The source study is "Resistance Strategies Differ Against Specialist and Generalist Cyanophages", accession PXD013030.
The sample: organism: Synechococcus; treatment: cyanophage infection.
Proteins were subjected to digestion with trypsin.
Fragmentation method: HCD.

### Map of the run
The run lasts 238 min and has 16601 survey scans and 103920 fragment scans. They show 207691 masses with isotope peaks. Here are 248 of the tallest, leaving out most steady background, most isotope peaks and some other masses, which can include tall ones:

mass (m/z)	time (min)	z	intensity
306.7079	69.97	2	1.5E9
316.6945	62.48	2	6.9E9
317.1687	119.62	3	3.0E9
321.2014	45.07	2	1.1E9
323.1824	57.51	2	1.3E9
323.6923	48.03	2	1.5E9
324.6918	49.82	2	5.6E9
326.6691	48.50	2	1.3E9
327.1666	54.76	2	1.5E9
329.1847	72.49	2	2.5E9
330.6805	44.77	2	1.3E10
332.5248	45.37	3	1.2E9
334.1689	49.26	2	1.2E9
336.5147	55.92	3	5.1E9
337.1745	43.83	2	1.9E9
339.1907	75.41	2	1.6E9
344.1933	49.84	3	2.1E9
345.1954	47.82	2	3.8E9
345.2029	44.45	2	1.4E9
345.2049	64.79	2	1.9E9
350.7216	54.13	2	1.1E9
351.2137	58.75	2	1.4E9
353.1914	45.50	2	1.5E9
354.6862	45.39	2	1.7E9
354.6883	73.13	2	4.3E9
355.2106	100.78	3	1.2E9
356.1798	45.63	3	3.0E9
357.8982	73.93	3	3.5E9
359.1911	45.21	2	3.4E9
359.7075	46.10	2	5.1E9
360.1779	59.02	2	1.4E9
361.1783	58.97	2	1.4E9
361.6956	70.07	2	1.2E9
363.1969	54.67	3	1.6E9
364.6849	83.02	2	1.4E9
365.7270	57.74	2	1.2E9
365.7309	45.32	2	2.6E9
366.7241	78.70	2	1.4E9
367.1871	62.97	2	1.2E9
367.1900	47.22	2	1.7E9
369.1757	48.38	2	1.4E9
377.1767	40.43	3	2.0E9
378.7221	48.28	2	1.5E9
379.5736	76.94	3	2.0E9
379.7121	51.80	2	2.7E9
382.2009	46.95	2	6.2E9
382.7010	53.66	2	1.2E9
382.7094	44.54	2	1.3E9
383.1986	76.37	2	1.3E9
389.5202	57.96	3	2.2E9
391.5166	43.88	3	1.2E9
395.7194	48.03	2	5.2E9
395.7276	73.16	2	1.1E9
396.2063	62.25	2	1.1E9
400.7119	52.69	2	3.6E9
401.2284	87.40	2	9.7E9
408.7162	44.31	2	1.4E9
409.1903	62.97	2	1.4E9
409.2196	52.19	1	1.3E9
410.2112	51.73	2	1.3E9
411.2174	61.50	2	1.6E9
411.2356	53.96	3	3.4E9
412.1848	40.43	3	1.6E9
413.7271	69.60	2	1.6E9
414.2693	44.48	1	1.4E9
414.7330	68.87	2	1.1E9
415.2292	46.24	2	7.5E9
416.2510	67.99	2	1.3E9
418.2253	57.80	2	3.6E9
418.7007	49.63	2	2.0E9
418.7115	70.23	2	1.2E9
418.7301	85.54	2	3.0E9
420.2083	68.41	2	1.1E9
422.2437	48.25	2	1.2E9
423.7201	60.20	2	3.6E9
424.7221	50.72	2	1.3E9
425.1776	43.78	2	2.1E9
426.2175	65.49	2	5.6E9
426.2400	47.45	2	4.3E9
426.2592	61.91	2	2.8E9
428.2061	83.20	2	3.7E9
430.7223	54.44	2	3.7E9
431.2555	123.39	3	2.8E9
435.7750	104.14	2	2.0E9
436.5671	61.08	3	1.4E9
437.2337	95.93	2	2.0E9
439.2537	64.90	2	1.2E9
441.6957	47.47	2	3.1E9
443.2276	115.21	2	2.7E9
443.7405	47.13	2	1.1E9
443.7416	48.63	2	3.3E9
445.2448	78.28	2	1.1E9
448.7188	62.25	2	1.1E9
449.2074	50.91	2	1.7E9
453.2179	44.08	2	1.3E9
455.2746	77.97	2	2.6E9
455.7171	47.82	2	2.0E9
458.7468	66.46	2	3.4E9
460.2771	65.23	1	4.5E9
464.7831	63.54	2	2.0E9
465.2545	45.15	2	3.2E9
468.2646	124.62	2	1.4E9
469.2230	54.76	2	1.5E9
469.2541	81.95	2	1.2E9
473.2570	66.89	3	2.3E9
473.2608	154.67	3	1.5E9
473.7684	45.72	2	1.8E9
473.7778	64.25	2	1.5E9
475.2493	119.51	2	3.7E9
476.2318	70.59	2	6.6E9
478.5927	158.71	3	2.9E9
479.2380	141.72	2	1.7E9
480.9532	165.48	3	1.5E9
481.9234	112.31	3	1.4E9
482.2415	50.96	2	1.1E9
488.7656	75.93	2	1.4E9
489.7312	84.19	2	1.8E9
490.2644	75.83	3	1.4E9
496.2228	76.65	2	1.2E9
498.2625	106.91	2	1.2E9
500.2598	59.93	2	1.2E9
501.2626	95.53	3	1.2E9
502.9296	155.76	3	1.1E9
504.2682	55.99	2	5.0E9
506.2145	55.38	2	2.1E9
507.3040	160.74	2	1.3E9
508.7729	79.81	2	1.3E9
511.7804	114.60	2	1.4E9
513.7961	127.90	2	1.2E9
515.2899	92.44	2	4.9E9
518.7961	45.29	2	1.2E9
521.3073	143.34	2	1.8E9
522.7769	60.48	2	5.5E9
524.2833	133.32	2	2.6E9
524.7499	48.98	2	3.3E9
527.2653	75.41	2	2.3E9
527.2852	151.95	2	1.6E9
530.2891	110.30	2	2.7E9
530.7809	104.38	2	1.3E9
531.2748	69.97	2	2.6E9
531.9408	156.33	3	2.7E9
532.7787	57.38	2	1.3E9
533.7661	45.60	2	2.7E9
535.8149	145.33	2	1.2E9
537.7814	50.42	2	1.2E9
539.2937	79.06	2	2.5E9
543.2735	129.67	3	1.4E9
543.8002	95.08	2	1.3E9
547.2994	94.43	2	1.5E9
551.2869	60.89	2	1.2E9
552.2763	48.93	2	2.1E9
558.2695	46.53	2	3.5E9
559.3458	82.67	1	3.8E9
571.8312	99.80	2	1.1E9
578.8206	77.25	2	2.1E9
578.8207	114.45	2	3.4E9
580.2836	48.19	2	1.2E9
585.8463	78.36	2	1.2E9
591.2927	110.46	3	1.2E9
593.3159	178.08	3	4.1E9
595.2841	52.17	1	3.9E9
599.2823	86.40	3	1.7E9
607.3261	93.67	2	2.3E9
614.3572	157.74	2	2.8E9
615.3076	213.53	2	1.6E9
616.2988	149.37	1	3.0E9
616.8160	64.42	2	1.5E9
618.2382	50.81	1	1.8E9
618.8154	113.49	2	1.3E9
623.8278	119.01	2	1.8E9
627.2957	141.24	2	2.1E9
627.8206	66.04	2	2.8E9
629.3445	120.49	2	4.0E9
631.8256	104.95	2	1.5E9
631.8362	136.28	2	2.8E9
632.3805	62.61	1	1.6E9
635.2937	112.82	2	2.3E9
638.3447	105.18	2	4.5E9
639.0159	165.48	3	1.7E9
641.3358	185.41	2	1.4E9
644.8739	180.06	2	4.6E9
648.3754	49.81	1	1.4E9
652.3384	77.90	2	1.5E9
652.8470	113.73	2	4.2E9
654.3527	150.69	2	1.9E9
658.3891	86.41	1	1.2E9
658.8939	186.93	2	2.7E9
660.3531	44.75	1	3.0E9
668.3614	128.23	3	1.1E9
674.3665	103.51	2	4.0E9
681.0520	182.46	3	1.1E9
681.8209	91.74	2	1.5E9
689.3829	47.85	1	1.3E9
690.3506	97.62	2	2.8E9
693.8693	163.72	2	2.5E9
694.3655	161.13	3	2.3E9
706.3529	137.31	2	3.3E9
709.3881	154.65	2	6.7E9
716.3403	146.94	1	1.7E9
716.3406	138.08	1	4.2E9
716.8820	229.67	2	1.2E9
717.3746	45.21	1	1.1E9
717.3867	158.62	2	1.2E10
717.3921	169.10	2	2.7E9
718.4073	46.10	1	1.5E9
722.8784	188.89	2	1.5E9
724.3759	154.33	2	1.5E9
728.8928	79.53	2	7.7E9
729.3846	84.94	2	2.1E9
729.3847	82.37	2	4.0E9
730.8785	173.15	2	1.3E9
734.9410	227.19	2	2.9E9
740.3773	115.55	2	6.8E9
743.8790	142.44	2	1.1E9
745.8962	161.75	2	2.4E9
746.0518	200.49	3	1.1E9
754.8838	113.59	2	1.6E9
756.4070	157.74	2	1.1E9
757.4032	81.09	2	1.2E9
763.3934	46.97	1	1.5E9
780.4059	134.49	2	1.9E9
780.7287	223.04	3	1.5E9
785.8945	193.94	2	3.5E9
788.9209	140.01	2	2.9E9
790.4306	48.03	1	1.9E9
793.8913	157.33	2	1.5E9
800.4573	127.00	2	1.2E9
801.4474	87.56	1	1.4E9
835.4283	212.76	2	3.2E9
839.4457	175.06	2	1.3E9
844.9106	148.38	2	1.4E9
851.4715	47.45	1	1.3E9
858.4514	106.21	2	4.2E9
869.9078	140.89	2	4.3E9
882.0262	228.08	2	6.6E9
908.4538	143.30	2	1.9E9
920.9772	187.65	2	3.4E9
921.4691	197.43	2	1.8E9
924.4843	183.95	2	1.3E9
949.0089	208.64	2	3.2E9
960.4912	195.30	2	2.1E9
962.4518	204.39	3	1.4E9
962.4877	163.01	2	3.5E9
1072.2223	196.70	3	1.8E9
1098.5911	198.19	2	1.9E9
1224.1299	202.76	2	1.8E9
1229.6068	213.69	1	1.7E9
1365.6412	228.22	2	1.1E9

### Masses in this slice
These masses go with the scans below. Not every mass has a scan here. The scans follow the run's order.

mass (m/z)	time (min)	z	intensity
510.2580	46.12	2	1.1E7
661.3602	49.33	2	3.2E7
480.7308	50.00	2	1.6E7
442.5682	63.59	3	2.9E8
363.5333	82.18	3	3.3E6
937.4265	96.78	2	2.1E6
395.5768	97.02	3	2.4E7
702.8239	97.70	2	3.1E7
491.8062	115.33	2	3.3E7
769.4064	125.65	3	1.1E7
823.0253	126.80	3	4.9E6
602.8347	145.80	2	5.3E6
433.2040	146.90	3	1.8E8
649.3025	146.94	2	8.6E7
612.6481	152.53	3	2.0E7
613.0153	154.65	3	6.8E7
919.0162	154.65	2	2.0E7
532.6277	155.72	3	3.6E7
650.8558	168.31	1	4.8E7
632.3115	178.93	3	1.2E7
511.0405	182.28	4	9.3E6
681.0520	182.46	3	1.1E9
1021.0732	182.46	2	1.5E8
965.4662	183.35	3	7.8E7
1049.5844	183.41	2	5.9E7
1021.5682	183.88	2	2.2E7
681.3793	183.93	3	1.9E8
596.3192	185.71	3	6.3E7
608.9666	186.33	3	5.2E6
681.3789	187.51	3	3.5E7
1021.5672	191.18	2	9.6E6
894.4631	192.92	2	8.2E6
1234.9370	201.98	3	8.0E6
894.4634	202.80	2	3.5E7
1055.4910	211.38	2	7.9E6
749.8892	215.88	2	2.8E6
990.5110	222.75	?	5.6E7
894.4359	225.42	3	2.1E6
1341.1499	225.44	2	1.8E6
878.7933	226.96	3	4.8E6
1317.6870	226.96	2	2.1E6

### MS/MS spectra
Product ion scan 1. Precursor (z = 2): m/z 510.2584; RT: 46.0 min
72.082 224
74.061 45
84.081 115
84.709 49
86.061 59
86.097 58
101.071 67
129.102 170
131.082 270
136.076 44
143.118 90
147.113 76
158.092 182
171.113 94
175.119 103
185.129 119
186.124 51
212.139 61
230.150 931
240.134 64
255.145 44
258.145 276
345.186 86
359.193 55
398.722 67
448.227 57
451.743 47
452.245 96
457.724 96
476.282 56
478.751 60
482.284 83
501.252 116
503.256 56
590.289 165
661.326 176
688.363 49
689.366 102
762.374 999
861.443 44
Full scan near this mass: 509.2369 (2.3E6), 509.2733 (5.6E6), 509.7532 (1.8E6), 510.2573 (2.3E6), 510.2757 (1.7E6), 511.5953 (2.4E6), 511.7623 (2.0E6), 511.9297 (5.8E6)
Annotation: y8+ = 762.374, a2+ = 230.150, b2+ = 258.145, a1+ = 131.082, V immonium = 72.082, y1-NH3+ = 158.092, y6+ = 590.289, precursor-H2O++ = 501.252, y1+ = 175.119, b2-H2O+ = 240.134, y5+ = 503.256, b3+ = 359.193, T immonium = 74.061, y2-NH3+ = 255.145, y9+ = 861.443
First choice: [Carbamidomethyl]-TVTASSGSPR
Reliability: highly likely

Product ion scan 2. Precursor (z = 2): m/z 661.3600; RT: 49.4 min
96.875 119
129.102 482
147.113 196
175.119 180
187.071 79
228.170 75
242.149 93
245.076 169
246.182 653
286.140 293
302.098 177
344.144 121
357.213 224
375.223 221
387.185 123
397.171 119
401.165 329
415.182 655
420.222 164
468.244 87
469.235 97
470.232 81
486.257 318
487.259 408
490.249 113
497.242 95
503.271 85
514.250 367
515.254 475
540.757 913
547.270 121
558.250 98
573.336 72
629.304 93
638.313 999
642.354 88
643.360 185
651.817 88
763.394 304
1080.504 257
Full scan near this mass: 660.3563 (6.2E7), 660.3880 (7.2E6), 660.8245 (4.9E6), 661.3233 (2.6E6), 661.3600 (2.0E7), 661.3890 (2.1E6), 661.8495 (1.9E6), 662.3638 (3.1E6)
Annotation: no ion series assigned
First choice: no confident match

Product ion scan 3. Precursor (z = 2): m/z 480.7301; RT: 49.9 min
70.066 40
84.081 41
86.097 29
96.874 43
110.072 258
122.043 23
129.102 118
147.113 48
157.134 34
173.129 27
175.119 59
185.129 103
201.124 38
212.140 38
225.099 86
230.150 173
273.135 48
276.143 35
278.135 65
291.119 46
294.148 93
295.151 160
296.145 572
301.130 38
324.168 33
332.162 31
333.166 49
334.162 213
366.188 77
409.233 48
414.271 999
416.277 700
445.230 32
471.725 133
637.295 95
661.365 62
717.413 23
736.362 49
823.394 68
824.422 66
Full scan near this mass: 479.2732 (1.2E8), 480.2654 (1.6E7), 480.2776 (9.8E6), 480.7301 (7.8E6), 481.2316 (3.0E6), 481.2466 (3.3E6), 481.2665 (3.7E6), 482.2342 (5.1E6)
Annotation: H immonium = 110.072, precursor-H2O++ = 471.725, y5+ = 637.295, b2+ = 225.099, y7+ = 823.394, y1+ = 175.119, y6+ = 736.362, P immonium = 70.066, b3+ = 324.168
First choice: HSVPYSDR
Reliability: almost certain

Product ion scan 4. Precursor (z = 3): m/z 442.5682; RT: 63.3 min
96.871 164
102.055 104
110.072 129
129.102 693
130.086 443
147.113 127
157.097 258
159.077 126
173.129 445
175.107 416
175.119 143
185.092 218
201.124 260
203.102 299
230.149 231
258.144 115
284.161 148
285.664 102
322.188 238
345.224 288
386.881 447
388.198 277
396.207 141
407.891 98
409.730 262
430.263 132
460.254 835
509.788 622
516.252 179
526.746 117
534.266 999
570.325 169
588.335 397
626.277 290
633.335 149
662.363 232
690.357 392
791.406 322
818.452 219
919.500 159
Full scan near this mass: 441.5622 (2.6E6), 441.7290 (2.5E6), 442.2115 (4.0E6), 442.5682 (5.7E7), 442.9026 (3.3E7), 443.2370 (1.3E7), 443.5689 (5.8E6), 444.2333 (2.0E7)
Annotation: b6+ = 791.406, y2+ = 322.188, y1+ = 175.119, b6++ = 396.207, H immonium = 110.072
First choice: FHHLQQNVFR
Reliability: less likely
Other contenders: LSREFPGYEVK isolated at M+1 (less likely)

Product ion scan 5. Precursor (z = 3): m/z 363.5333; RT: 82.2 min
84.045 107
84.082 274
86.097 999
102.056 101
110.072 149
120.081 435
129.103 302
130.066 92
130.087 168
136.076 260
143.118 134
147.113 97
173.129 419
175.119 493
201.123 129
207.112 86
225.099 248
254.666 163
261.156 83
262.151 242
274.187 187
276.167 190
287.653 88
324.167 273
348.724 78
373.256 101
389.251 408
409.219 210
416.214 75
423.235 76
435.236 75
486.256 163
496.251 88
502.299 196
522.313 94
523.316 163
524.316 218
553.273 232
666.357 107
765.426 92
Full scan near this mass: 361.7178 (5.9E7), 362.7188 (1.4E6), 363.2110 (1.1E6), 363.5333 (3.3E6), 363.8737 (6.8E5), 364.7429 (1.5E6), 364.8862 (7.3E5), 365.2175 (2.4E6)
Annotation: L/I immonium = 86.097, y1+ = 175.119, F immonium = 120.081, b3+ = 324.167, internal SH = 225.099, y2+ = 262.151, y5+ = 553.273, y3+ = 409.219, y9-H2O++ = 486.256, H immonium = 110.072, y6+ = 666.357, y7+ = 765.426, y4+ = 496.251, b4+ = 423.235
First choice: VSHVLGSFSR
Reliability: almost certain

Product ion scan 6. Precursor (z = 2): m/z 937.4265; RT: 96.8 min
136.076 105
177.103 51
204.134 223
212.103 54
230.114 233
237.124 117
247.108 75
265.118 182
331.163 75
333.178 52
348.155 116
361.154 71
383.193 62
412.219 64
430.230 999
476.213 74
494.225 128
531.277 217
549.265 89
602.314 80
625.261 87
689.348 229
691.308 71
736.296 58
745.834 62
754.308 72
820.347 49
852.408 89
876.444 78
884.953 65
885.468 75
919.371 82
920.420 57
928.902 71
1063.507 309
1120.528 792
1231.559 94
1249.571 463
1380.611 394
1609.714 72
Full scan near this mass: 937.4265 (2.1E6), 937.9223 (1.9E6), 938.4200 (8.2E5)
Annotation: y4+ = 430.230, y11+ = 1120.528, y12+ = 1249.571, y13+ = 1380.611, y10+ = 1063.507, internal TQ = 230.114, y7+ = 689.348, y2+ = 204.134, y5+ = 531.277, b2+ = 265.118, b4+ = 494.225, a2+ = 237.124, b3-H2O+ = 348.155, Y immonium = 136.076, y12-H2O+ = 1231.559, y8+ = 852.408, b5+ = 625.261, y6+ = 602.314, internal TTQ = 331.163, b2-H2O+ = 247.108, b4-H2O+ = 476.213, b6+ = 754.308, y15+ = 1609.714, internal TQM = 361.154, precursor-NH3++ = 928.902, y4-H2O+ = 412.219, y14-H2O++ = 745.834, b6-H2O+ = 736.296, internal PN = 212.103, y3+ = 333.178
First choice: YTTQMEGPNYSATPEGK
Reliability: highly likely

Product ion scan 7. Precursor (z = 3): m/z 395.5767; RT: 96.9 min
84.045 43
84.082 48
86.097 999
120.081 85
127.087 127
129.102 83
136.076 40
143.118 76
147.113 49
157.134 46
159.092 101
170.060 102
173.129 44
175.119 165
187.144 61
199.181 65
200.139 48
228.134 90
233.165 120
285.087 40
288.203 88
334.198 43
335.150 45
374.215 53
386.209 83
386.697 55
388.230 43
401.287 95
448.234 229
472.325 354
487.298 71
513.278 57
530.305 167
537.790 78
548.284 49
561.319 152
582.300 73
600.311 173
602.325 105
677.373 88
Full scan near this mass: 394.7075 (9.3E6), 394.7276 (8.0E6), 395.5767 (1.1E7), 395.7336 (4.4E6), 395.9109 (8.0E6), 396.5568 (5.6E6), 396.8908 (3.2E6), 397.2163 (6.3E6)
Annotation: L/I immonium = 86.097, y4+ = 472.325, b5+ = 600.311, y1+ = 175.119, b2-NH3++ = 127.087, y3+ = 401.287, y2+ = 288.203, b5-H2O+ = 582.300, b4+ = 513.278, Q-NH3 immonium = 84.045
First choice: LRDQSIAIIR
Reliability: almost certain

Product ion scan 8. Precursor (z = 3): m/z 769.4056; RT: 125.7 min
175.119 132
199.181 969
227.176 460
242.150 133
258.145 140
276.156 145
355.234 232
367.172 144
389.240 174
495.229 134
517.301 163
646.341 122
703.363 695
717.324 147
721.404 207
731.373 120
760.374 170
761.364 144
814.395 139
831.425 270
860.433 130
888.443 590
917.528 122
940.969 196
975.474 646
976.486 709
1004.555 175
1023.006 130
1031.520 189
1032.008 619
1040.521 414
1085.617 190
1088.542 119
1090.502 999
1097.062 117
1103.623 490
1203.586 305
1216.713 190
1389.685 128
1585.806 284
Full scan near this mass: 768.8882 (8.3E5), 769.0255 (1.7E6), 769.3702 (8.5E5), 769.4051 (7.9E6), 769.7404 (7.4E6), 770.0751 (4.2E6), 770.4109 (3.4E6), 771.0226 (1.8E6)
Annotation: y10+ = 1090.502, a2+ = 199.181, y19++ = 976.486, y6+ = 703.363, y9+ = 975.474, y20-NH3++ = 1032.008, y8+ = 888.443, b11+ = 1103.623, b2+ = 227.176, y20++ = 1040.521, y11+ = 1203.586, y15+ = 1585.806, y7+ = 831.425, b3+ = 355.234, b7+ = 721.404, y18++ = 940.969, b11-H2O+ = 1085.617, b12+ = 1216.713, y20-H2O++ = 1031.520, b10+ = 1004.555, y3+ = 389.240, y4+ = 517.301, y2+ = 276.156, internal ATGH = 367.172, y2-H2O+ = 258.145, y7-NH3+ = 814.395, internal LQ = 242.150, y13+ = 1389.685, y5+ = 646.341, b9+ = 917.528, y21-NH3++ = 1088.542, y21++ = 1097.062
First choice: LLQATGHPVSVIDSGQGEQLEK
Reliability: almost certain

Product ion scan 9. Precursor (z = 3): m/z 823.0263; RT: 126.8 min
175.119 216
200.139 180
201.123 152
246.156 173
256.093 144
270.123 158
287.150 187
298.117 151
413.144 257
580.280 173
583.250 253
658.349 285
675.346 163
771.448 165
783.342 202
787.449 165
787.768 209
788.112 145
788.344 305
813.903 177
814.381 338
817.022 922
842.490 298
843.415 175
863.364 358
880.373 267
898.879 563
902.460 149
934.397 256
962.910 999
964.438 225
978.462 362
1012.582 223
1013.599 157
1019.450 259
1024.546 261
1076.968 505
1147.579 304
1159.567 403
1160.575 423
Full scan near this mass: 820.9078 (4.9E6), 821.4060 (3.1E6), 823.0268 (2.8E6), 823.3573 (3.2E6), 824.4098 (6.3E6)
Annotation: y18++ = 962.910, precursor-H2O+++ = 817.022, y16++ = 898.879, y20++ = 1076.968, y15++ = 863.364, y19++ = 1019.450, b3-NH3+ = 413.144, y17++ = 934.397, b5-NH3+ = 583.250, y14++ = 783.342, a2+ = 287.150, y2-H2O+ = 200.139, y6+ = 675.346, y2-NH3+ = 201.123, b2-NH3+ = 298.117, y8+ = 902.460
First choice: QWDLGAAC[Carbamidomethyl]SDDC[Carbamidomethyl]SVQVDRGEAK
Reliability: highly likely

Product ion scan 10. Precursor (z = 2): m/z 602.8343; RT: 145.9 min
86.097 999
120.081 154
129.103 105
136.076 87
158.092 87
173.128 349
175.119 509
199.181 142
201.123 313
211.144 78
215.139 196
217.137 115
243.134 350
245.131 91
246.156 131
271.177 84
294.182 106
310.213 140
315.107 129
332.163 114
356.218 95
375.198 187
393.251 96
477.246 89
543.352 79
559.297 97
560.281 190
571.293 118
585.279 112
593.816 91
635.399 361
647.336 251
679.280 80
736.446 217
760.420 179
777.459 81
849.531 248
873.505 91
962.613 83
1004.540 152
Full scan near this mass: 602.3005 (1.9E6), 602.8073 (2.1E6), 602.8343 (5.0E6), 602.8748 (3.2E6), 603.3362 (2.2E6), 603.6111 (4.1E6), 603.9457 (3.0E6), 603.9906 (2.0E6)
Annotation: L/I immonium = 86.097, a2+ = 173.128, b2+ = 201.123, y7+ = 647.336, y8+ = 760.420, y10+ = 1004.540, b3+ = 332.163, y1-H2O+ = 129.103, y9+ = 873.505
First choice: TVMLLGSGELGK
Reliability: highly likely

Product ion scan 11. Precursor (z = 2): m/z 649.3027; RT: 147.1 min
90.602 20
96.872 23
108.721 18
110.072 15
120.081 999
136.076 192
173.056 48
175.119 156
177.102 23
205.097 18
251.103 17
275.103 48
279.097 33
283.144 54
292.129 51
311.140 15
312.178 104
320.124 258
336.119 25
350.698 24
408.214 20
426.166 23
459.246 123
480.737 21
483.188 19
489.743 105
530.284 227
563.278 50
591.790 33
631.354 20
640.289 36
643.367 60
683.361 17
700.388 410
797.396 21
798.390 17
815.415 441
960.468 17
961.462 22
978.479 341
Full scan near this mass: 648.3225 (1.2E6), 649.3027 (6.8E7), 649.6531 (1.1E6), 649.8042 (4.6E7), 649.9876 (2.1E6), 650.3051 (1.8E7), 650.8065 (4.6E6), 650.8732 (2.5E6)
Annotation: F immonium = 120.081, y7+ = 815.415, y6+ = 700.388, y8+ = 978.479, b3+ = 320.124, y4+ = 530.284, Y immonium = 136.076, y1+ = 175.119, y3+ = 459.246, y8++ = 489.743, y2+ = 312.178, y5+ = 643.367, internal FY-CO = 283.144, a3+ = 292.129, y9++ = 563.278, b2+ = 173.056, internal YD = 279.097, y10++ = 591.790, internal YDG = 336.119, y6++ = 350.698, internal GF-CO = 177.102, internal FYD = 426.166, y8-H2O++ = 480.737, y7++ = 408.214, b4+ = 483.188, internal GF = 205.097, y6-NH3+ = 683.361, y7-NH3+ = 798.390, internal YD-CO = 251.103, y8-H2O+ = 960.468, H immonium = 110.072, internal FY = 311.140
First choice: DGFYDGLAFHR
Reliability: almost certain

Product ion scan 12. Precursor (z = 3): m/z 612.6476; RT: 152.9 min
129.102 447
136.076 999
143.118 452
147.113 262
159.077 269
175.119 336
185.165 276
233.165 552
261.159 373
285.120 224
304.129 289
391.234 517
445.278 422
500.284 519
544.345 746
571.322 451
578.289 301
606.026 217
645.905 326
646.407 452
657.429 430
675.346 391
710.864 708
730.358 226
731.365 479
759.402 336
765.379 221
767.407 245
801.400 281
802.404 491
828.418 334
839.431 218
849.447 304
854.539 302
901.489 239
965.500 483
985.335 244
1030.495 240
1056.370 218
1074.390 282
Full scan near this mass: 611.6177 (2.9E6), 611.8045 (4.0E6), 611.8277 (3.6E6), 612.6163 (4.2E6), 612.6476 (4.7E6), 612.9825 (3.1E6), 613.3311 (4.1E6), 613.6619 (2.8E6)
Annotation: y13++ = 710.864, y3+ = 391.234, y15-NH3++ = 802.404, y1-H2O+ = 129.102, y12++ = 675.346, b2+ = 159.077, y1+ = 147.113, y14++ = 767.407, b4-H2O+ = 285.120, y16++ = 839.431
First choice: TGGSIAFTRPLN[Deamidated]GGDPFK
Reliability: more likely than not

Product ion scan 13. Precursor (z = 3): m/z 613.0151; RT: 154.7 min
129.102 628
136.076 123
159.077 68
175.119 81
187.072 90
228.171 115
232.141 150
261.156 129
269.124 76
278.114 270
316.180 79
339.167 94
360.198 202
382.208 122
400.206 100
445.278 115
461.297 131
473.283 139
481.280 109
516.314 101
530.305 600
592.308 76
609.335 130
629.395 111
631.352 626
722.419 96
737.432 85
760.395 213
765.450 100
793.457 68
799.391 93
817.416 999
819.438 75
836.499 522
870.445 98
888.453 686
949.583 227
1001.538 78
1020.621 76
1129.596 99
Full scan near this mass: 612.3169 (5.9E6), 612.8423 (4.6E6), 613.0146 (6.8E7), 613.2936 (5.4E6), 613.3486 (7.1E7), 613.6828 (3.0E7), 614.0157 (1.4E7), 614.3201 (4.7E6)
Annotation: y8+ = 817.416, y9+ = 888.453, y6+ = 631.352, y5+ = 530.305, b9+ = 836.499, b10+ = 949.583, y7+ = 760.395, y3+ = 360.198, y2+ = 232.141, y4+ = 473.283, internal PGNL = 382.208, b2+ = 228.171, internal PGNLV = 481.280, y8-H2O++ = 400.206, y12+ = 1129.596, y9-H2O+ = 870.445, internal GE = 187.072, y1+ = 175.119, y6++ = 316.180, y10+ = 1001.538, internal PGN = 269.124, b11+ = 1020.621, internal TG = 159.077
First choice: VKPGNLVGAIAGETGLQGR
Reliability: almost certain

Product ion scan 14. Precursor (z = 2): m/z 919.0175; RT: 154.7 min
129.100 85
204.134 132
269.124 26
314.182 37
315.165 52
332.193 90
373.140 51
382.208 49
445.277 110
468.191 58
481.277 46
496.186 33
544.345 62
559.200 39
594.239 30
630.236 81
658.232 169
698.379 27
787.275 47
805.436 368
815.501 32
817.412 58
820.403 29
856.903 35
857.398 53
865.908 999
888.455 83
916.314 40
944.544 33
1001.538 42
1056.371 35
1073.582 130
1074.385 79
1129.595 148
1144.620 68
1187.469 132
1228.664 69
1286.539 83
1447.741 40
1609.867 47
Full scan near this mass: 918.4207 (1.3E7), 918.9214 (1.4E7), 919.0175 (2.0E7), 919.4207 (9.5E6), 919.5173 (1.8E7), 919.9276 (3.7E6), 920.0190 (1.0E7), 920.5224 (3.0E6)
The same neutral mass as scan 13, in a different charge state and at about the same time. The peaks in common include scan 13's y8+, y9+, y10+ and y12+.
Annotation: y17++ = 805.436, y12+ = 1129.595, y9+ = 888.455, y13+ = 1228.664, y8+ = 817.412, internal PGNL = 382.208, y17+ = 1609.867, internal PGNLV = 481.277, y10+ = 1001.538, internal PGN = 269.124
First choice: VKPGNLVGAIAGETGLQGR
Reliability: highly likely

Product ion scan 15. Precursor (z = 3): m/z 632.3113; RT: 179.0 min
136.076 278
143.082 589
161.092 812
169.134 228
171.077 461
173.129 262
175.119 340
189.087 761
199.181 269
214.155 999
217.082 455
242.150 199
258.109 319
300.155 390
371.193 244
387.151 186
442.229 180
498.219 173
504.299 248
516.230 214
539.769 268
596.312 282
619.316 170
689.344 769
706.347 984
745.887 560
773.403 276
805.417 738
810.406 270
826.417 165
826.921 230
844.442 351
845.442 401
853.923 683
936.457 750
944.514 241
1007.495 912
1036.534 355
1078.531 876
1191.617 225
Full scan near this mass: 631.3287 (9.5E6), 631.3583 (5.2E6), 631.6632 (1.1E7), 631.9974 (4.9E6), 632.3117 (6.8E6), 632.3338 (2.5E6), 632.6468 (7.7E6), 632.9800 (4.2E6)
Annotation: y6+ = 706.347, y9+ = 1007.495, y10+ = 1078.531, a2+ = 161.092, y13++ = 689.344, b2+ = 189.087, y8+ = 936.457, y7+ = 805.417, y16++ = 853.923, internal AA = 143.082, y14++ = 745.887, b2-H2O+ = 171.077, internal SE = 217.082, internal IDA = 300.155, y1+ = 175.119, b3-H2O+ = 258.109, y11++ = 596.312, y15++ = 810.406, y10++ = 539.769, internal DALA = 371.193, y11+ = 1191.617, b4-H2O+ = 387.151, y5+ = 619.316
First choice: STSEIDALAAMVSDSNKR
Reliability: almost certain

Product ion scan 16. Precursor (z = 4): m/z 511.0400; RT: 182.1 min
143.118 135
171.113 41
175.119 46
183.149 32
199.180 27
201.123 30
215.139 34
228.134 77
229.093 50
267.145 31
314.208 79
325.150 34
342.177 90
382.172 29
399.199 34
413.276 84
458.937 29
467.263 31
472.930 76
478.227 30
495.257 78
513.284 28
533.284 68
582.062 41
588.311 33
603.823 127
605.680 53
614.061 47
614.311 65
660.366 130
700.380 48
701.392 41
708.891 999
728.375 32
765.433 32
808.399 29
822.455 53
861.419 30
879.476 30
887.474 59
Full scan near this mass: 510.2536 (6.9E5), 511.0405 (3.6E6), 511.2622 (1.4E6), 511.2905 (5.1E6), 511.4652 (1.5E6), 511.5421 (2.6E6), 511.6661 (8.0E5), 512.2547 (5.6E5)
Annotation: y12++ = 708.891, a2+ = 143.118, y11++ = 660.366, y10++ = 603.823, internal INN = 342.177, b5-NH3+ = 495.257, internal IN = 228.134, y12+++ = 472.930, y4+ = 533.284, y8+ = 887.474, y14++ = 822.455, internal NN = 229.093, y12-NH3++ = 700.380, y1+ = 175.119, b2+ = 171.113, y13++ = 765.433, y4++ = 267.145, internal IS = 201.123, y15++ = 879.476, y9-H2O++ = 513.284
First choice: GLINNLPLYRPGISPNFR
Reliability: almost certain

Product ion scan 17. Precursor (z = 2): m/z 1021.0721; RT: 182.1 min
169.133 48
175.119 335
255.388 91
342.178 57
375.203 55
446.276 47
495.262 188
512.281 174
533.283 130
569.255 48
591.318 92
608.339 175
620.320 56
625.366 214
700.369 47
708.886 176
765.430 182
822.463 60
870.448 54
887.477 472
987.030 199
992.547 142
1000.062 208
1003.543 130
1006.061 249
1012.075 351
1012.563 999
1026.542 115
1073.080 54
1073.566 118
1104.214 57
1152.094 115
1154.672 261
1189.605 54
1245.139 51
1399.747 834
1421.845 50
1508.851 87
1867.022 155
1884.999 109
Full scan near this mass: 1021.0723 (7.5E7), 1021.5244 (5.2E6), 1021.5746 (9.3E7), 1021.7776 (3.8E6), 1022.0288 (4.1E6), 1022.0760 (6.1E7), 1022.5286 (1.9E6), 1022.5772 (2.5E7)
The same neutral mass as scan 16, at another charge and at about the same time. The peaks in common include that scan's y1+, y4+, y8+, y12++, y13++ and y14++.
Annotation: precursor-NH3++ = 1012.563, y12-NH3+ = 1399.747, y8+ = 887.477, precursor-H2O++ = 1012.075, y1+ = 175.119, b10+ = 1154.672, b6+ = 625.366, b5-NH3+ = 495.262, y13++ = 765.430, y12++ = 708.886, b6-NH3+ = 608.339, b5+ = 512.281, b17+ = 1867.022, y17++ = 992.547, y4+ = 533.283, y9-NH3+ = 1026.542, b14+ = 1508.851, y14++ = 822.463, internal INN = 342.178, y5+ = 620.320, y8-NH3+ = 870.448, y10-NH3+ = 1189.605, b13+ = 1421.845, y12-NH3++ = 700.369
First choice: GLINNLPLYRPGISPNFR
Reliability: highly likely

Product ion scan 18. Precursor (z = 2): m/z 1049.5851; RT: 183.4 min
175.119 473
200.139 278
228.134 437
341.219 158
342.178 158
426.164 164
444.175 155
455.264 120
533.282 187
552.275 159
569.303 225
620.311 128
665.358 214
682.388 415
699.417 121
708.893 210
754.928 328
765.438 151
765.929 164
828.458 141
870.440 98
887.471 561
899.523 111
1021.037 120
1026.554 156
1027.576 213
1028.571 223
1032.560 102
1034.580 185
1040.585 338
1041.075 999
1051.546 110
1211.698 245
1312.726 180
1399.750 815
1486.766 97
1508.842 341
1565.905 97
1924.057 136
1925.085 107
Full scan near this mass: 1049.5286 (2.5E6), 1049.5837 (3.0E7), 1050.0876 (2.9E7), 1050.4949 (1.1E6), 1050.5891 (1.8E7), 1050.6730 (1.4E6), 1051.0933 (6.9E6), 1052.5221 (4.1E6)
Against scan 16, this peptide measures about 57.02 Da heavier. Shared peaks include scan 16's y1+, y4+, y8+, y12++ and y13++. Shifted by that mass: scan 16's b2+ to 228.134.
Annotation: precursor-NH3++ = 1041.075, y12-NH3+ = 1399.750, y8+ = 887.471, y1+ = 175.119, b2+ = 228.134, b6+ = 682.388, precursor-H2O++ = 1040.585, a2+ = 200.139, b10+ = 1211.698, b5+ = 569.303, b6-NH3+ = 665.358, y12++ = 708.893, y4+ = 533.282, b5-NH3+ = 552.275, internal INN = 342.178, b3+ = 341.219, y9-NH3+ = 1026.554, y13++ = 765.438, b17+ = 1924.057, y5+ = 620.311, b4+ = 455.264, y8-NH3+ = 870.440, b14+ = 1565.905
First choice: [Carbamidomethyl]-GLINNLPLYRPGISPNFR
Reliability: more likely than not

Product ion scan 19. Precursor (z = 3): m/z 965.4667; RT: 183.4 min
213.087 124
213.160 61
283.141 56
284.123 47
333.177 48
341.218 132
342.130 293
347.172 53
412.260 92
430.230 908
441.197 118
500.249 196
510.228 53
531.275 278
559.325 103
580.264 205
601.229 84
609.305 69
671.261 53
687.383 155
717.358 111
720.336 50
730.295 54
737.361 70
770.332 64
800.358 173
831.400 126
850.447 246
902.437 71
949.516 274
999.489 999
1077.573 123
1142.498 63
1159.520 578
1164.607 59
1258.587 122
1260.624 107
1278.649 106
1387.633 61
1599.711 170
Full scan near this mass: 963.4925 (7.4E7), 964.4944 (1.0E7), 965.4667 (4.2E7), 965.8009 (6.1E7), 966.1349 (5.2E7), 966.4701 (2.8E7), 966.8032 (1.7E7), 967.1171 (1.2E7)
Annotation: no ion series assigned
First choice: unassigned

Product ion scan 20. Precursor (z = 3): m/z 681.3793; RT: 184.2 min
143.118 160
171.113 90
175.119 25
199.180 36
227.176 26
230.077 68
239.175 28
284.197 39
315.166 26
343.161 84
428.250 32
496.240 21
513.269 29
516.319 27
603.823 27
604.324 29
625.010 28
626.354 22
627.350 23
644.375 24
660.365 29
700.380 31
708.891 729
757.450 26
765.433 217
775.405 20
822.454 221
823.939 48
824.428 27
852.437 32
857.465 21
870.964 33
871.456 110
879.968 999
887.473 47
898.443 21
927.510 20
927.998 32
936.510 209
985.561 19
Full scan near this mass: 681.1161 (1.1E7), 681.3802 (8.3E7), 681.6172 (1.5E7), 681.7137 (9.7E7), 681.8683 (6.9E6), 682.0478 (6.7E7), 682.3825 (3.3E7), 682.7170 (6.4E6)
Relative to scan 16, this peptide measures about 0.99 Da heavier. Shared peaks include that scan's b2+, y1+, y8+, y10++, y11++, y12++, y13++ and y14++. Shifted by that mass, divided by the ion's charge: scan 16's y15++ to 879.968.
Annotation: y15++ = 879.968, y12++ = 708.891, y14++ = 822.454, y13++ = 765.433, y16++ = 936.510, a2+ = 143.118, y15-NH3++ = 871.456, b2+ = 171.113, internal IN[Deamidated]N = 343.161, internal N[Deamidated]N = 230.077, y8+ = 887.473, b3+ = 284.197, internal LI-CO = 199.180, y15-H2O++ = 870.964, y16-NH3++ = 927.998, y12-NH3++ = 700.380, y10++ iso1 = 604.324, b5+ = 513.269, y11++ = 660.365, y10++ = 603.823, internal LI = 227.176, y1+ = 175.119, b6+ = 626.354, b5-NH3+ = 496.240, y16-H2O++ = 927.510
First choice: GLIN[Deamidated]NLPLYRPGISPNFR
Reliability: highly likely

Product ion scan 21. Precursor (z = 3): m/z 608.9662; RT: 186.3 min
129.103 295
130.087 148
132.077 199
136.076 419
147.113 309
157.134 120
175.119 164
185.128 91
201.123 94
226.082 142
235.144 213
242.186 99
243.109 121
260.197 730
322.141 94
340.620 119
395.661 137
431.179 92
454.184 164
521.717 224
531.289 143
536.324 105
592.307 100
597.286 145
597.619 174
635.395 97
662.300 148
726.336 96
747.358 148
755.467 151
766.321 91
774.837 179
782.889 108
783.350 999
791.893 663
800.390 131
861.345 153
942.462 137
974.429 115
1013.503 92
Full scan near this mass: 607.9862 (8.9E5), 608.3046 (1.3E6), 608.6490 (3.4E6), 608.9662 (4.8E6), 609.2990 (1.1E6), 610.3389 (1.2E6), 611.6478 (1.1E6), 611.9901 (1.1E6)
Annotation: y2+ = 260.197, y15++ = 791.893, Y immonium = 136.076, y1+ = 147.113, y1-H2O+ = 129.103, y7+ = 755.467, y1-NH3+ = 130.087, b2-NH3+ = 226.082, b2+ = 243.109, y15-H2O++ = 782.889, y2-H2O+ = 242.186
First choice: NQGGLGDINYPLVADLK plus a calcium ion in place of two protons (+37.947 Da), site not determined
Reliability: about even

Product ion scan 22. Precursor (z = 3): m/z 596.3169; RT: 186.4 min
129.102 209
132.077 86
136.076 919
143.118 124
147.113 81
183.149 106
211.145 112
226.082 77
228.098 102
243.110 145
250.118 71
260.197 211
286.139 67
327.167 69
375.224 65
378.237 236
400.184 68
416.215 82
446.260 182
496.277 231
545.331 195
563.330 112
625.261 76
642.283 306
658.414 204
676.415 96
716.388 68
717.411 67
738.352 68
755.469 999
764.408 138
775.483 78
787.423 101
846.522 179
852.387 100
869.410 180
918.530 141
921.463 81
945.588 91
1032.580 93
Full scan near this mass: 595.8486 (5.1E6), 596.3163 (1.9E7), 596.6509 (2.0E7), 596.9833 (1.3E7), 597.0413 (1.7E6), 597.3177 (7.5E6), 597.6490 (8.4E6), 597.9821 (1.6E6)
Annotation: y7+ = 755.469, Y immonium = 136.076, b7+ = 642.283, y7++ = 378.237, internal PLVAD = 496.277, y2+ = 260.197, y1-H2O+ = 129.102, y6+ = 658.414, y5+ = 545.331, y4+ = 446.260, b9+ = 869.410, b2+ = 243.110, y8+ = 918.530, y15-NH3++ = 764.408, internal PL = 211.145, internal PL-CO = 183.149, b9-NH3+ = 852.387, y9+ = 1032.580, y1+ = 147.113, b2-NH3+ = 226.082, b7-NH3+ = 625.261, internal GDIN = 400.184, internal LGD = 286.139, y3+ = 375.224
First choice: NQGGLGDINYPLVADLK
Reliability: almost certain

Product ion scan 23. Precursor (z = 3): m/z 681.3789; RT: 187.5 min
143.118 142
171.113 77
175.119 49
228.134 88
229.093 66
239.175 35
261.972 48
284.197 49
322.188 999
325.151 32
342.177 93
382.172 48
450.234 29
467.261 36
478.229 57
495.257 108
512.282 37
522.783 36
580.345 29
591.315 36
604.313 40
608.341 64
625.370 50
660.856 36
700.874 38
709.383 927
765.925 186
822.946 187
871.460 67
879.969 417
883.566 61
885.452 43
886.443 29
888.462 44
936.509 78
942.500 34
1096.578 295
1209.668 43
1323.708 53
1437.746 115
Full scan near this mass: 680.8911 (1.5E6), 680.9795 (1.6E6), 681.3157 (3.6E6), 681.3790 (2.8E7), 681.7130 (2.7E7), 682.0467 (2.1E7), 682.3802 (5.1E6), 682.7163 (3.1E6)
The same precursor as scan 20, but 3 min later. A modification may sit on another residue here, which would move the fragments between the two sites. Recurring here: that scan's b2+, b3+, y1+, y15++ and y16++.
Annotation: y2+ = 322.188, y12++ = 709.383, y15++ = 879.969, y14++ = 822.946, y13++ = 765.925, a2+ = 143.118, b5-NH3+ = 495.257, internal INN = 342.177, internal IN = 228.134, y16++ = 936.509, b2+ = 171.113, y15-NH3++ = 871.460, internal NN = 229.093, b6-NH3+ = 608.341, b6+ = 625.370, y1+ = 175.119, b3+ = 284.197, y8+ = 888.462, y10++ = 604.313, y12-NH3++ = 700.874, b5+ = 512.282, y9++ = 522.783, y11++ = 660.856
First choice: GLINNLPLYRPGISPN[Deamidated]FR
Reliability: almost certain

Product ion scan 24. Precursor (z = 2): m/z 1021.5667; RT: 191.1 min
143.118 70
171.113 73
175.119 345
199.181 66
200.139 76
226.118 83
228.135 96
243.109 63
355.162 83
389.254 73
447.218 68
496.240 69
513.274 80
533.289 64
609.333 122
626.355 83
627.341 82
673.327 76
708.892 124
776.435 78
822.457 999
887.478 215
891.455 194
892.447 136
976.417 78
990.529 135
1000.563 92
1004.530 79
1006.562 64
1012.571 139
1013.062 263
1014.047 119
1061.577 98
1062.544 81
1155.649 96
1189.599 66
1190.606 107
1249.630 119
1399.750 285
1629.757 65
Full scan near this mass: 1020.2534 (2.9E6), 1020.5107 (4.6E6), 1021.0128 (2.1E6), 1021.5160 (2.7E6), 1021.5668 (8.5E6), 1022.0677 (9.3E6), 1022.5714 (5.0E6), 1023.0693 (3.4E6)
Same neutral mass as scan 20, in a different charge state, but 7 min later. Recurring here: that scan's b2+, b5+, b6+, y1+, y8+, y12++ and y14++.
Annotation: y14++ = 822.457, y1+ = 175.119, y12-NH3+ = 1399.750, precursor-NH3++ = 1013.062, y8+ = 887.478, precursor-H2O++ = 1012.571, y12++ = 708.892, b6-NH3+ = 609.333, internal NL = 228.135, b10+ = 1155.649, b6+ = 626.355, b5+ = 513.274, internal NL-CO = 200.139, b2+ = 171.113, a2+ = 143.118, b5-NH3+ = 496.240, y10-NH3+ = 1189.599, y4+ = 533.289
First choice: GLIN[Deamidated]NLPLYRPGISPNFR
Reliability: highly likely

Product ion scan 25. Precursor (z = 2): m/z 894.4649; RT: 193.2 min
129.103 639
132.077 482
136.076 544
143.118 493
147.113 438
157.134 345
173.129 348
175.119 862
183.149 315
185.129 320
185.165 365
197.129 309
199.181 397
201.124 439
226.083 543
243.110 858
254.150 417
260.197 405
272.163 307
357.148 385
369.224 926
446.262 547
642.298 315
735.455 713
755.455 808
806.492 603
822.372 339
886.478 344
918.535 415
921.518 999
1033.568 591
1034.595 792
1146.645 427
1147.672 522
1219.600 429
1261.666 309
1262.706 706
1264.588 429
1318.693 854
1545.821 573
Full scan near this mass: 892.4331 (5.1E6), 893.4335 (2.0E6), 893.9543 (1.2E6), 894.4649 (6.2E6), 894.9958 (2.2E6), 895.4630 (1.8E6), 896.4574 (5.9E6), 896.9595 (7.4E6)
Relative to scan 22, this peptide measures about 0.99 Da heavier. Shared peaks include scan 22's b2+, y1+, y2+, y4+ and y8+. Shifted by that mass: scan 22's y9+ to 1033.568.
Annotation: b2+ = 243.110, y12+ = 1318.693, y1-H2O+ = 129.103, y9+ = 1033.568, y15+ = 1545.821, y4+ = 446.262, Y immonium = 136.076, b2-NH3+ = 226.083, y1+ = 147.113, y10+ = 1146.645, y8+ = 918.535, y2+ = 260.197, y11+ = 1261.666
First choice: NQGGLGDIN[Deamidated]YPLVADLK
Reliability: almost certain

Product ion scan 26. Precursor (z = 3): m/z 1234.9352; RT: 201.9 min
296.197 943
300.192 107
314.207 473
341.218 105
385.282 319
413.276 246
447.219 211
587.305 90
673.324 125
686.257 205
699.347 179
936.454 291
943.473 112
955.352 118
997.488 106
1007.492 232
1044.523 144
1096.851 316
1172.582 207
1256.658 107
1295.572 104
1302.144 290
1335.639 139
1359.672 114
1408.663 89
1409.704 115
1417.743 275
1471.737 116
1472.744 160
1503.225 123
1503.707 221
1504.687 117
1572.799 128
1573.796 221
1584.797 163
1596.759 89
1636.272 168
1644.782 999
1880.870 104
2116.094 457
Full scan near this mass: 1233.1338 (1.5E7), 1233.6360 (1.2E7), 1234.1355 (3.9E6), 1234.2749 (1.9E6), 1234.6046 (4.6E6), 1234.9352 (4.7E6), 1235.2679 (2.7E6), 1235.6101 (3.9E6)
Annotation: b3-H2O+ = 296.197, b3+ = 314.207, a4+ = 385.282, y25++ = 1302.144, b4+ = 413.276, y12+ = 1172.582, y10+ = 1044.523, y13+ = 1335.639, y9+ = 943.473, internal SLV = 300.192, y19++ = 997.488, internal QVI = 341.218, y18+ = 1880.870, y5+ = 587.305
First choice: ISLVPADGC[Carbamidomethyl]ANPGDQVILGNTC[Carbamidomethyl]LYGATGGELFAHGR isolated at M+2
Reliability: highly likely

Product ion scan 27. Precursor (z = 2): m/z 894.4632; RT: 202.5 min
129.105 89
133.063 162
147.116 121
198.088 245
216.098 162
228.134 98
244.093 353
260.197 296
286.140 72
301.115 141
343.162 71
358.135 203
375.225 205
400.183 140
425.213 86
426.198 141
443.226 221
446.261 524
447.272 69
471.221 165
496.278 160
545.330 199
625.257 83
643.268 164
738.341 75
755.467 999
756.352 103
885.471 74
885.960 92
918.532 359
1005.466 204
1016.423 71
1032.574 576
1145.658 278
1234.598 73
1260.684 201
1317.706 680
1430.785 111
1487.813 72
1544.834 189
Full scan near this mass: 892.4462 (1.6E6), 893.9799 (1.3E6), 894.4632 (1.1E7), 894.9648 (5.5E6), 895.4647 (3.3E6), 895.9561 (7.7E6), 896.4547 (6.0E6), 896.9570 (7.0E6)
The same precursor as scan 25, but 9 min later. A modification may sit on another residue here, which would move the fragments between the two sites. Shared peaks include that scan's y1+, y2+, y4+ and y8+.
Annotation: y7+ = 755.467, y12+ = 1317.706, y9+ = 1032.574, y4+ = 446.261, y8+ = 918.532, b2+ = 244.093, y2+ = 260.197, y10+ = 1145.658, a5+ = 443.226, y3+ = 375.225, b4+ = 358.135, y11+ = 1260.684, y5+ = 545.330, y15+ = 1544.834, b5+ = 471.221, b7+ = 643.268, a2+ = 216.098, internal PLVAD = 496.278, b3+ = 301.115, internal GDIN = 400.183, y1+ = 147.116, y13+ = 1430.785, b8+ = 756.352, internal IN = 228.134, b7-H2O+ = 625.257, b8-H2O+ = 738.341, internal LGD = 286.140, y14+ = 1487.813, internal DIN = 343.162
First choice: N[Deamidated]QGGLGDINYPLVADLK
Reliability: highly likely

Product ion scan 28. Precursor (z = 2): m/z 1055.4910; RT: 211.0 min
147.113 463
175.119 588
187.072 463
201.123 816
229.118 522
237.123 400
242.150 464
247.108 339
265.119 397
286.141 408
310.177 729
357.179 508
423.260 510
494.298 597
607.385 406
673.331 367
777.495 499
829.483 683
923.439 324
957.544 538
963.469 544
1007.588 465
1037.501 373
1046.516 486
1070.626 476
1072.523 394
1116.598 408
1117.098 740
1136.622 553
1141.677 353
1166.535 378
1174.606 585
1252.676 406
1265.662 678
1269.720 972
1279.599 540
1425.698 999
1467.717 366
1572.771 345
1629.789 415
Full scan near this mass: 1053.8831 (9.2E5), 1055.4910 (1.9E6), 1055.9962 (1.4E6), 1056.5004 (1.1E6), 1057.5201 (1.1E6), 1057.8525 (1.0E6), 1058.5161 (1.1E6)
Annotation: y12+ = 1425.698, y2+ = 310.177, y11+ = 1265.662, y4+ = 494.298, y10+ = 1136.622, y3+ = 423.260, y7+ = 777.495, y9+ = 1007.588, y1+ = 147.113, y14+ = 1629.789, y5+ = 607.385, a2+ = 237.123, b2+ = 265.119, y13+ = 1572.771, b2-H2O+ = 247.108, y16++ = 923.439
First choice: YTTDGFC[Carbamidomethyl]EETEGLLALYK
Reliability: almost certain

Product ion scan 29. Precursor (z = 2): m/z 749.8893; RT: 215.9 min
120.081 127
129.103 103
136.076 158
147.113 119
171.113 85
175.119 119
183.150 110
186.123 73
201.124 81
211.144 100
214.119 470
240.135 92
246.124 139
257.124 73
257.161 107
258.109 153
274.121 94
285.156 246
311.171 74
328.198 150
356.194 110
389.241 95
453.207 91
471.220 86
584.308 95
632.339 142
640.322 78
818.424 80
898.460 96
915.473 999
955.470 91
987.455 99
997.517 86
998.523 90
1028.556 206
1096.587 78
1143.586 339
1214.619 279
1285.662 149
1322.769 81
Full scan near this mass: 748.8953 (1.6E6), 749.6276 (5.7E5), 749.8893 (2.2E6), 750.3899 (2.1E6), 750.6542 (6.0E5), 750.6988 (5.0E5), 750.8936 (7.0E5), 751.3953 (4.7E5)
Annotation: y7+ = 915.473, b3+ = 214.119, y9+ = 1143.586, y10+ = 1214.619, b4+ = 285.156, y8+ = 1028.556, internal AAD = 258.109, a5+ = 328.198, y11+ = 1285.662, y5+ = 632.339, y1+ = 147.113, internal LP-CO = 183.150, b5+ = 356.194, a4+ = 257.161, y1-H2O+ = 129.103, internal LP = 211.144, y3+ = 389.241, b7+ = 584.308, b6-H2O+ = 453.207, b6+ = 471.220, internal VA = 171.113, y6+ = 818.424, internal PWGWL = 640.322, a3+ = 186.123
First choice: GGVAADLPWGWLEK
Reliability: almost certain

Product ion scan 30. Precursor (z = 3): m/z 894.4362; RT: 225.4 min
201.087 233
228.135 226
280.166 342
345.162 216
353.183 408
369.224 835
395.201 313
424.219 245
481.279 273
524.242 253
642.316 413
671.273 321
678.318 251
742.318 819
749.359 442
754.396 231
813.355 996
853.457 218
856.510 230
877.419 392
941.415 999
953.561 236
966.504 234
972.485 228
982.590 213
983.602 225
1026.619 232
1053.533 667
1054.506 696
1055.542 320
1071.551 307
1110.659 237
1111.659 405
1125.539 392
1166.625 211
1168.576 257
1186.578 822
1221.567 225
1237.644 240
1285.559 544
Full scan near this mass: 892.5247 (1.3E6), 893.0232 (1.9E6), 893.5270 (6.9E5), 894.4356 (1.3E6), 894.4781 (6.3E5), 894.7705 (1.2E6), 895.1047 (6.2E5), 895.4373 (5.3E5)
Annotation: y8+ = 941.415, y7+ = 813.355, b12+ = 1186.578, y6+ = 742.318, y9+ = 1054.506, b11-H2O+ = 1053.533, y11+ = 1285.559, y7-CH4SO+ = 749.359, y8-CH4SO+ = 877.419, y10+ = 1125.539, y5+ = 671.273, y3+ = 395.201, b11+ = 1071.551, b6-H2O+ = 481.279, b12-H2O+ = 1168.576, y4+ = 524.242, y6-CH4SO+ = 678.318, internal AE = 201.087, b8-H2O+ = 754.396, b10+ = 972.485, b3+ = 228.135, y11-CH4SO+ = 1221.567, internal C[Carbamidomethyl]IA = 345.162
First choice: GLGATVC[Carbamidomethyl]IAEVDPIC[Carbamidomethyl]ALQAAM[Oxidation]EGYR
Reliability: highly likely

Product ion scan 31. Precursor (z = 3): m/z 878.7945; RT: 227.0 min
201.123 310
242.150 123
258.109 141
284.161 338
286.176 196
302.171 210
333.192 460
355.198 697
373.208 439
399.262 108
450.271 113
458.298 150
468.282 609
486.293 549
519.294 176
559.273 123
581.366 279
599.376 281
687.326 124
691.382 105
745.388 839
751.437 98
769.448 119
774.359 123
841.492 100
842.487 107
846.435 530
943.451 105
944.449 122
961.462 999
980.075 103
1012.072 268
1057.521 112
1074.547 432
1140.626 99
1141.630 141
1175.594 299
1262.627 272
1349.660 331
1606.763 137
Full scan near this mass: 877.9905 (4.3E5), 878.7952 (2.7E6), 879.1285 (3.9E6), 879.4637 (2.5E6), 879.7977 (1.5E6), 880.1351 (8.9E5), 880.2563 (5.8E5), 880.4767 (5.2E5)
Annotation: y8+ = 961.462, y6+ = 745.388, b4-H2O+ = 355.198, b5-H2O+ = 468.282, b5+ = 486.293, y7+ = 846.435, y2+ = 333.192, b4+ = 373.208, y9+ = 1074.547, b3-H2O+ = 284.161, y12+ = 1349.660, b2+ = 201.123, y10+ = 1175.594, b6+ = 599.376, b6-H2O+ = 581.366, y11+ = 1262.627, b3+ = 302.171, internal ITA = 286.176, y4+ = 519.294, a5+ = 458.298, internal QE = 258.109, y14+ = 1606.763, internal LQ = 242.150, y8-H2O+ iso1 = 944.449, b8-H2O+ = 769.448, y9-NH3+ = 1057.521, internal ITAL = 399.262, y8-H2O+ = 943.451
First choice: SITALISTLQEQSSTLDTPESVWK
Reliability: highly likely

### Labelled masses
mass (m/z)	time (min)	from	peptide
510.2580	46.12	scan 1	[Carbamidomethyl]-TVTASSGSPR
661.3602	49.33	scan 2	unknown
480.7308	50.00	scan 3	HSVPYSDR
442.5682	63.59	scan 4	FHHLQQNVFR (only a guess)
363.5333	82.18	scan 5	VSHVLGSFSR
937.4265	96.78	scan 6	YTTQMEGPNYSATPEGK
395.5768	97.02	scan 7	LRDQSIAIIR
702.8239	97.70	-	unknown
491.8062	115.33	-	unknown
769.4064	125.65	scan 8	LLQATGHPVSVIDSGQGEQLEK
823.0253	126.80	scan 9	QWDLGAAC[Carbamidomethyl]SDDC[Carbamidomethyl]SVQVDRGEAK
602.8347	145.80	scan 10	TVMLLGSGELGK
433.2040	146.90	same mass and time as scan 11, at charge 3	DGFYDGLAFHR
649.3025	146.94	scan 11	DGFYDGLAFHR
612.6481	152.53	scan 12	TGGSIAFTRPLN[Deamidated]GGDPFK (uncertain)
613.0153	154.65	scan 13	VKPGNLVGAIAGETGLQGR
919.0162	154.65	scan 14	VKPGNLVGAIAGETGLQGR
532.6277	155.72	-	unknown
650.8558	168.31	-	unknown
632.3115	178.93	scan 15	STSEIDALAAMVSDSNKR
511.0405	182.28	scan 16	GLINNLPLYRPGISPNFR
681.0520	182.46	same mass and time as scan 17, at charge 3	GLINNLPLYRPGISPNFR
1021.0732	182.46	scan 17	GLINNLPLYRPGISPNFR
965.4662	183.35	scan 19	unknown
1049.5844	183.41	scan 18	[Carbamidomethyl]-GLINNLPLYRPGISPNFR (uncertain)
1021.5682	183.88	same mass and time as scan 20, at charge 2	GLIN[Deamidated]NLPLYRPGISPNFR
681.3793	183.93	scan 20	GLIN[Deamidated]NLPLYRPGISPNFR
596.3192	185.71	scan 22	NQGGLGDINYPLVADLK
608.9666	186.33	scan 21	NQGGLGDINYPLVADLK with a calcium ion in place of two protons (+37.947 Da); the site is not settled (only a guess)
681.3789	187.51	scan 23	GLINNLPLYRPGISPN[Deamidated]FR
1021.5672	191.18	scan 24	GLIN[Deamidated]NLPLYRPGISPNFR
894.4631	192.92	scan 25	NQGGLGDIN[Deamidated]YPLVADLK
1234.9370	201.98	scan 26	ISLVPADGC[Carbamidomethyl]ANPGDQVILGNTC[Carbamidomethyl]LYGATGGELFAHGR isolated at M+2
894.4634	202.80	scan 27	N[Deamidated]QGGLGDINYPLVADLK
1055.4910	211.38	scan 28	YTTDGFC[Carbamidomethyl]EETEGLLALYK
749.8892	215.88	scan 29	GGVAADLPWGWLEK
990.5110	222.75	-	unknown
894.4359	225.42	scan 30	GLGATVC[Carbamidomethyl]IAEVDPIC[Carbamidomethyl]ALQAAM[Oxidation]EGYR
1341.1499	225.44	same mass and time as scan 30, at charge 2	GLGATVC[Carbamidomethyl]IAEVDPIC[Carbamidomethyl]ALQAAM[Oxidation]EGYR
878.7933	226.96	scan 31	SITALISTLQEQSSTLDTPESVWK
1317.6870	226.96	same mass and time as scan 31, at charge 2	SITALISTLQEQSSTLDTPESVWK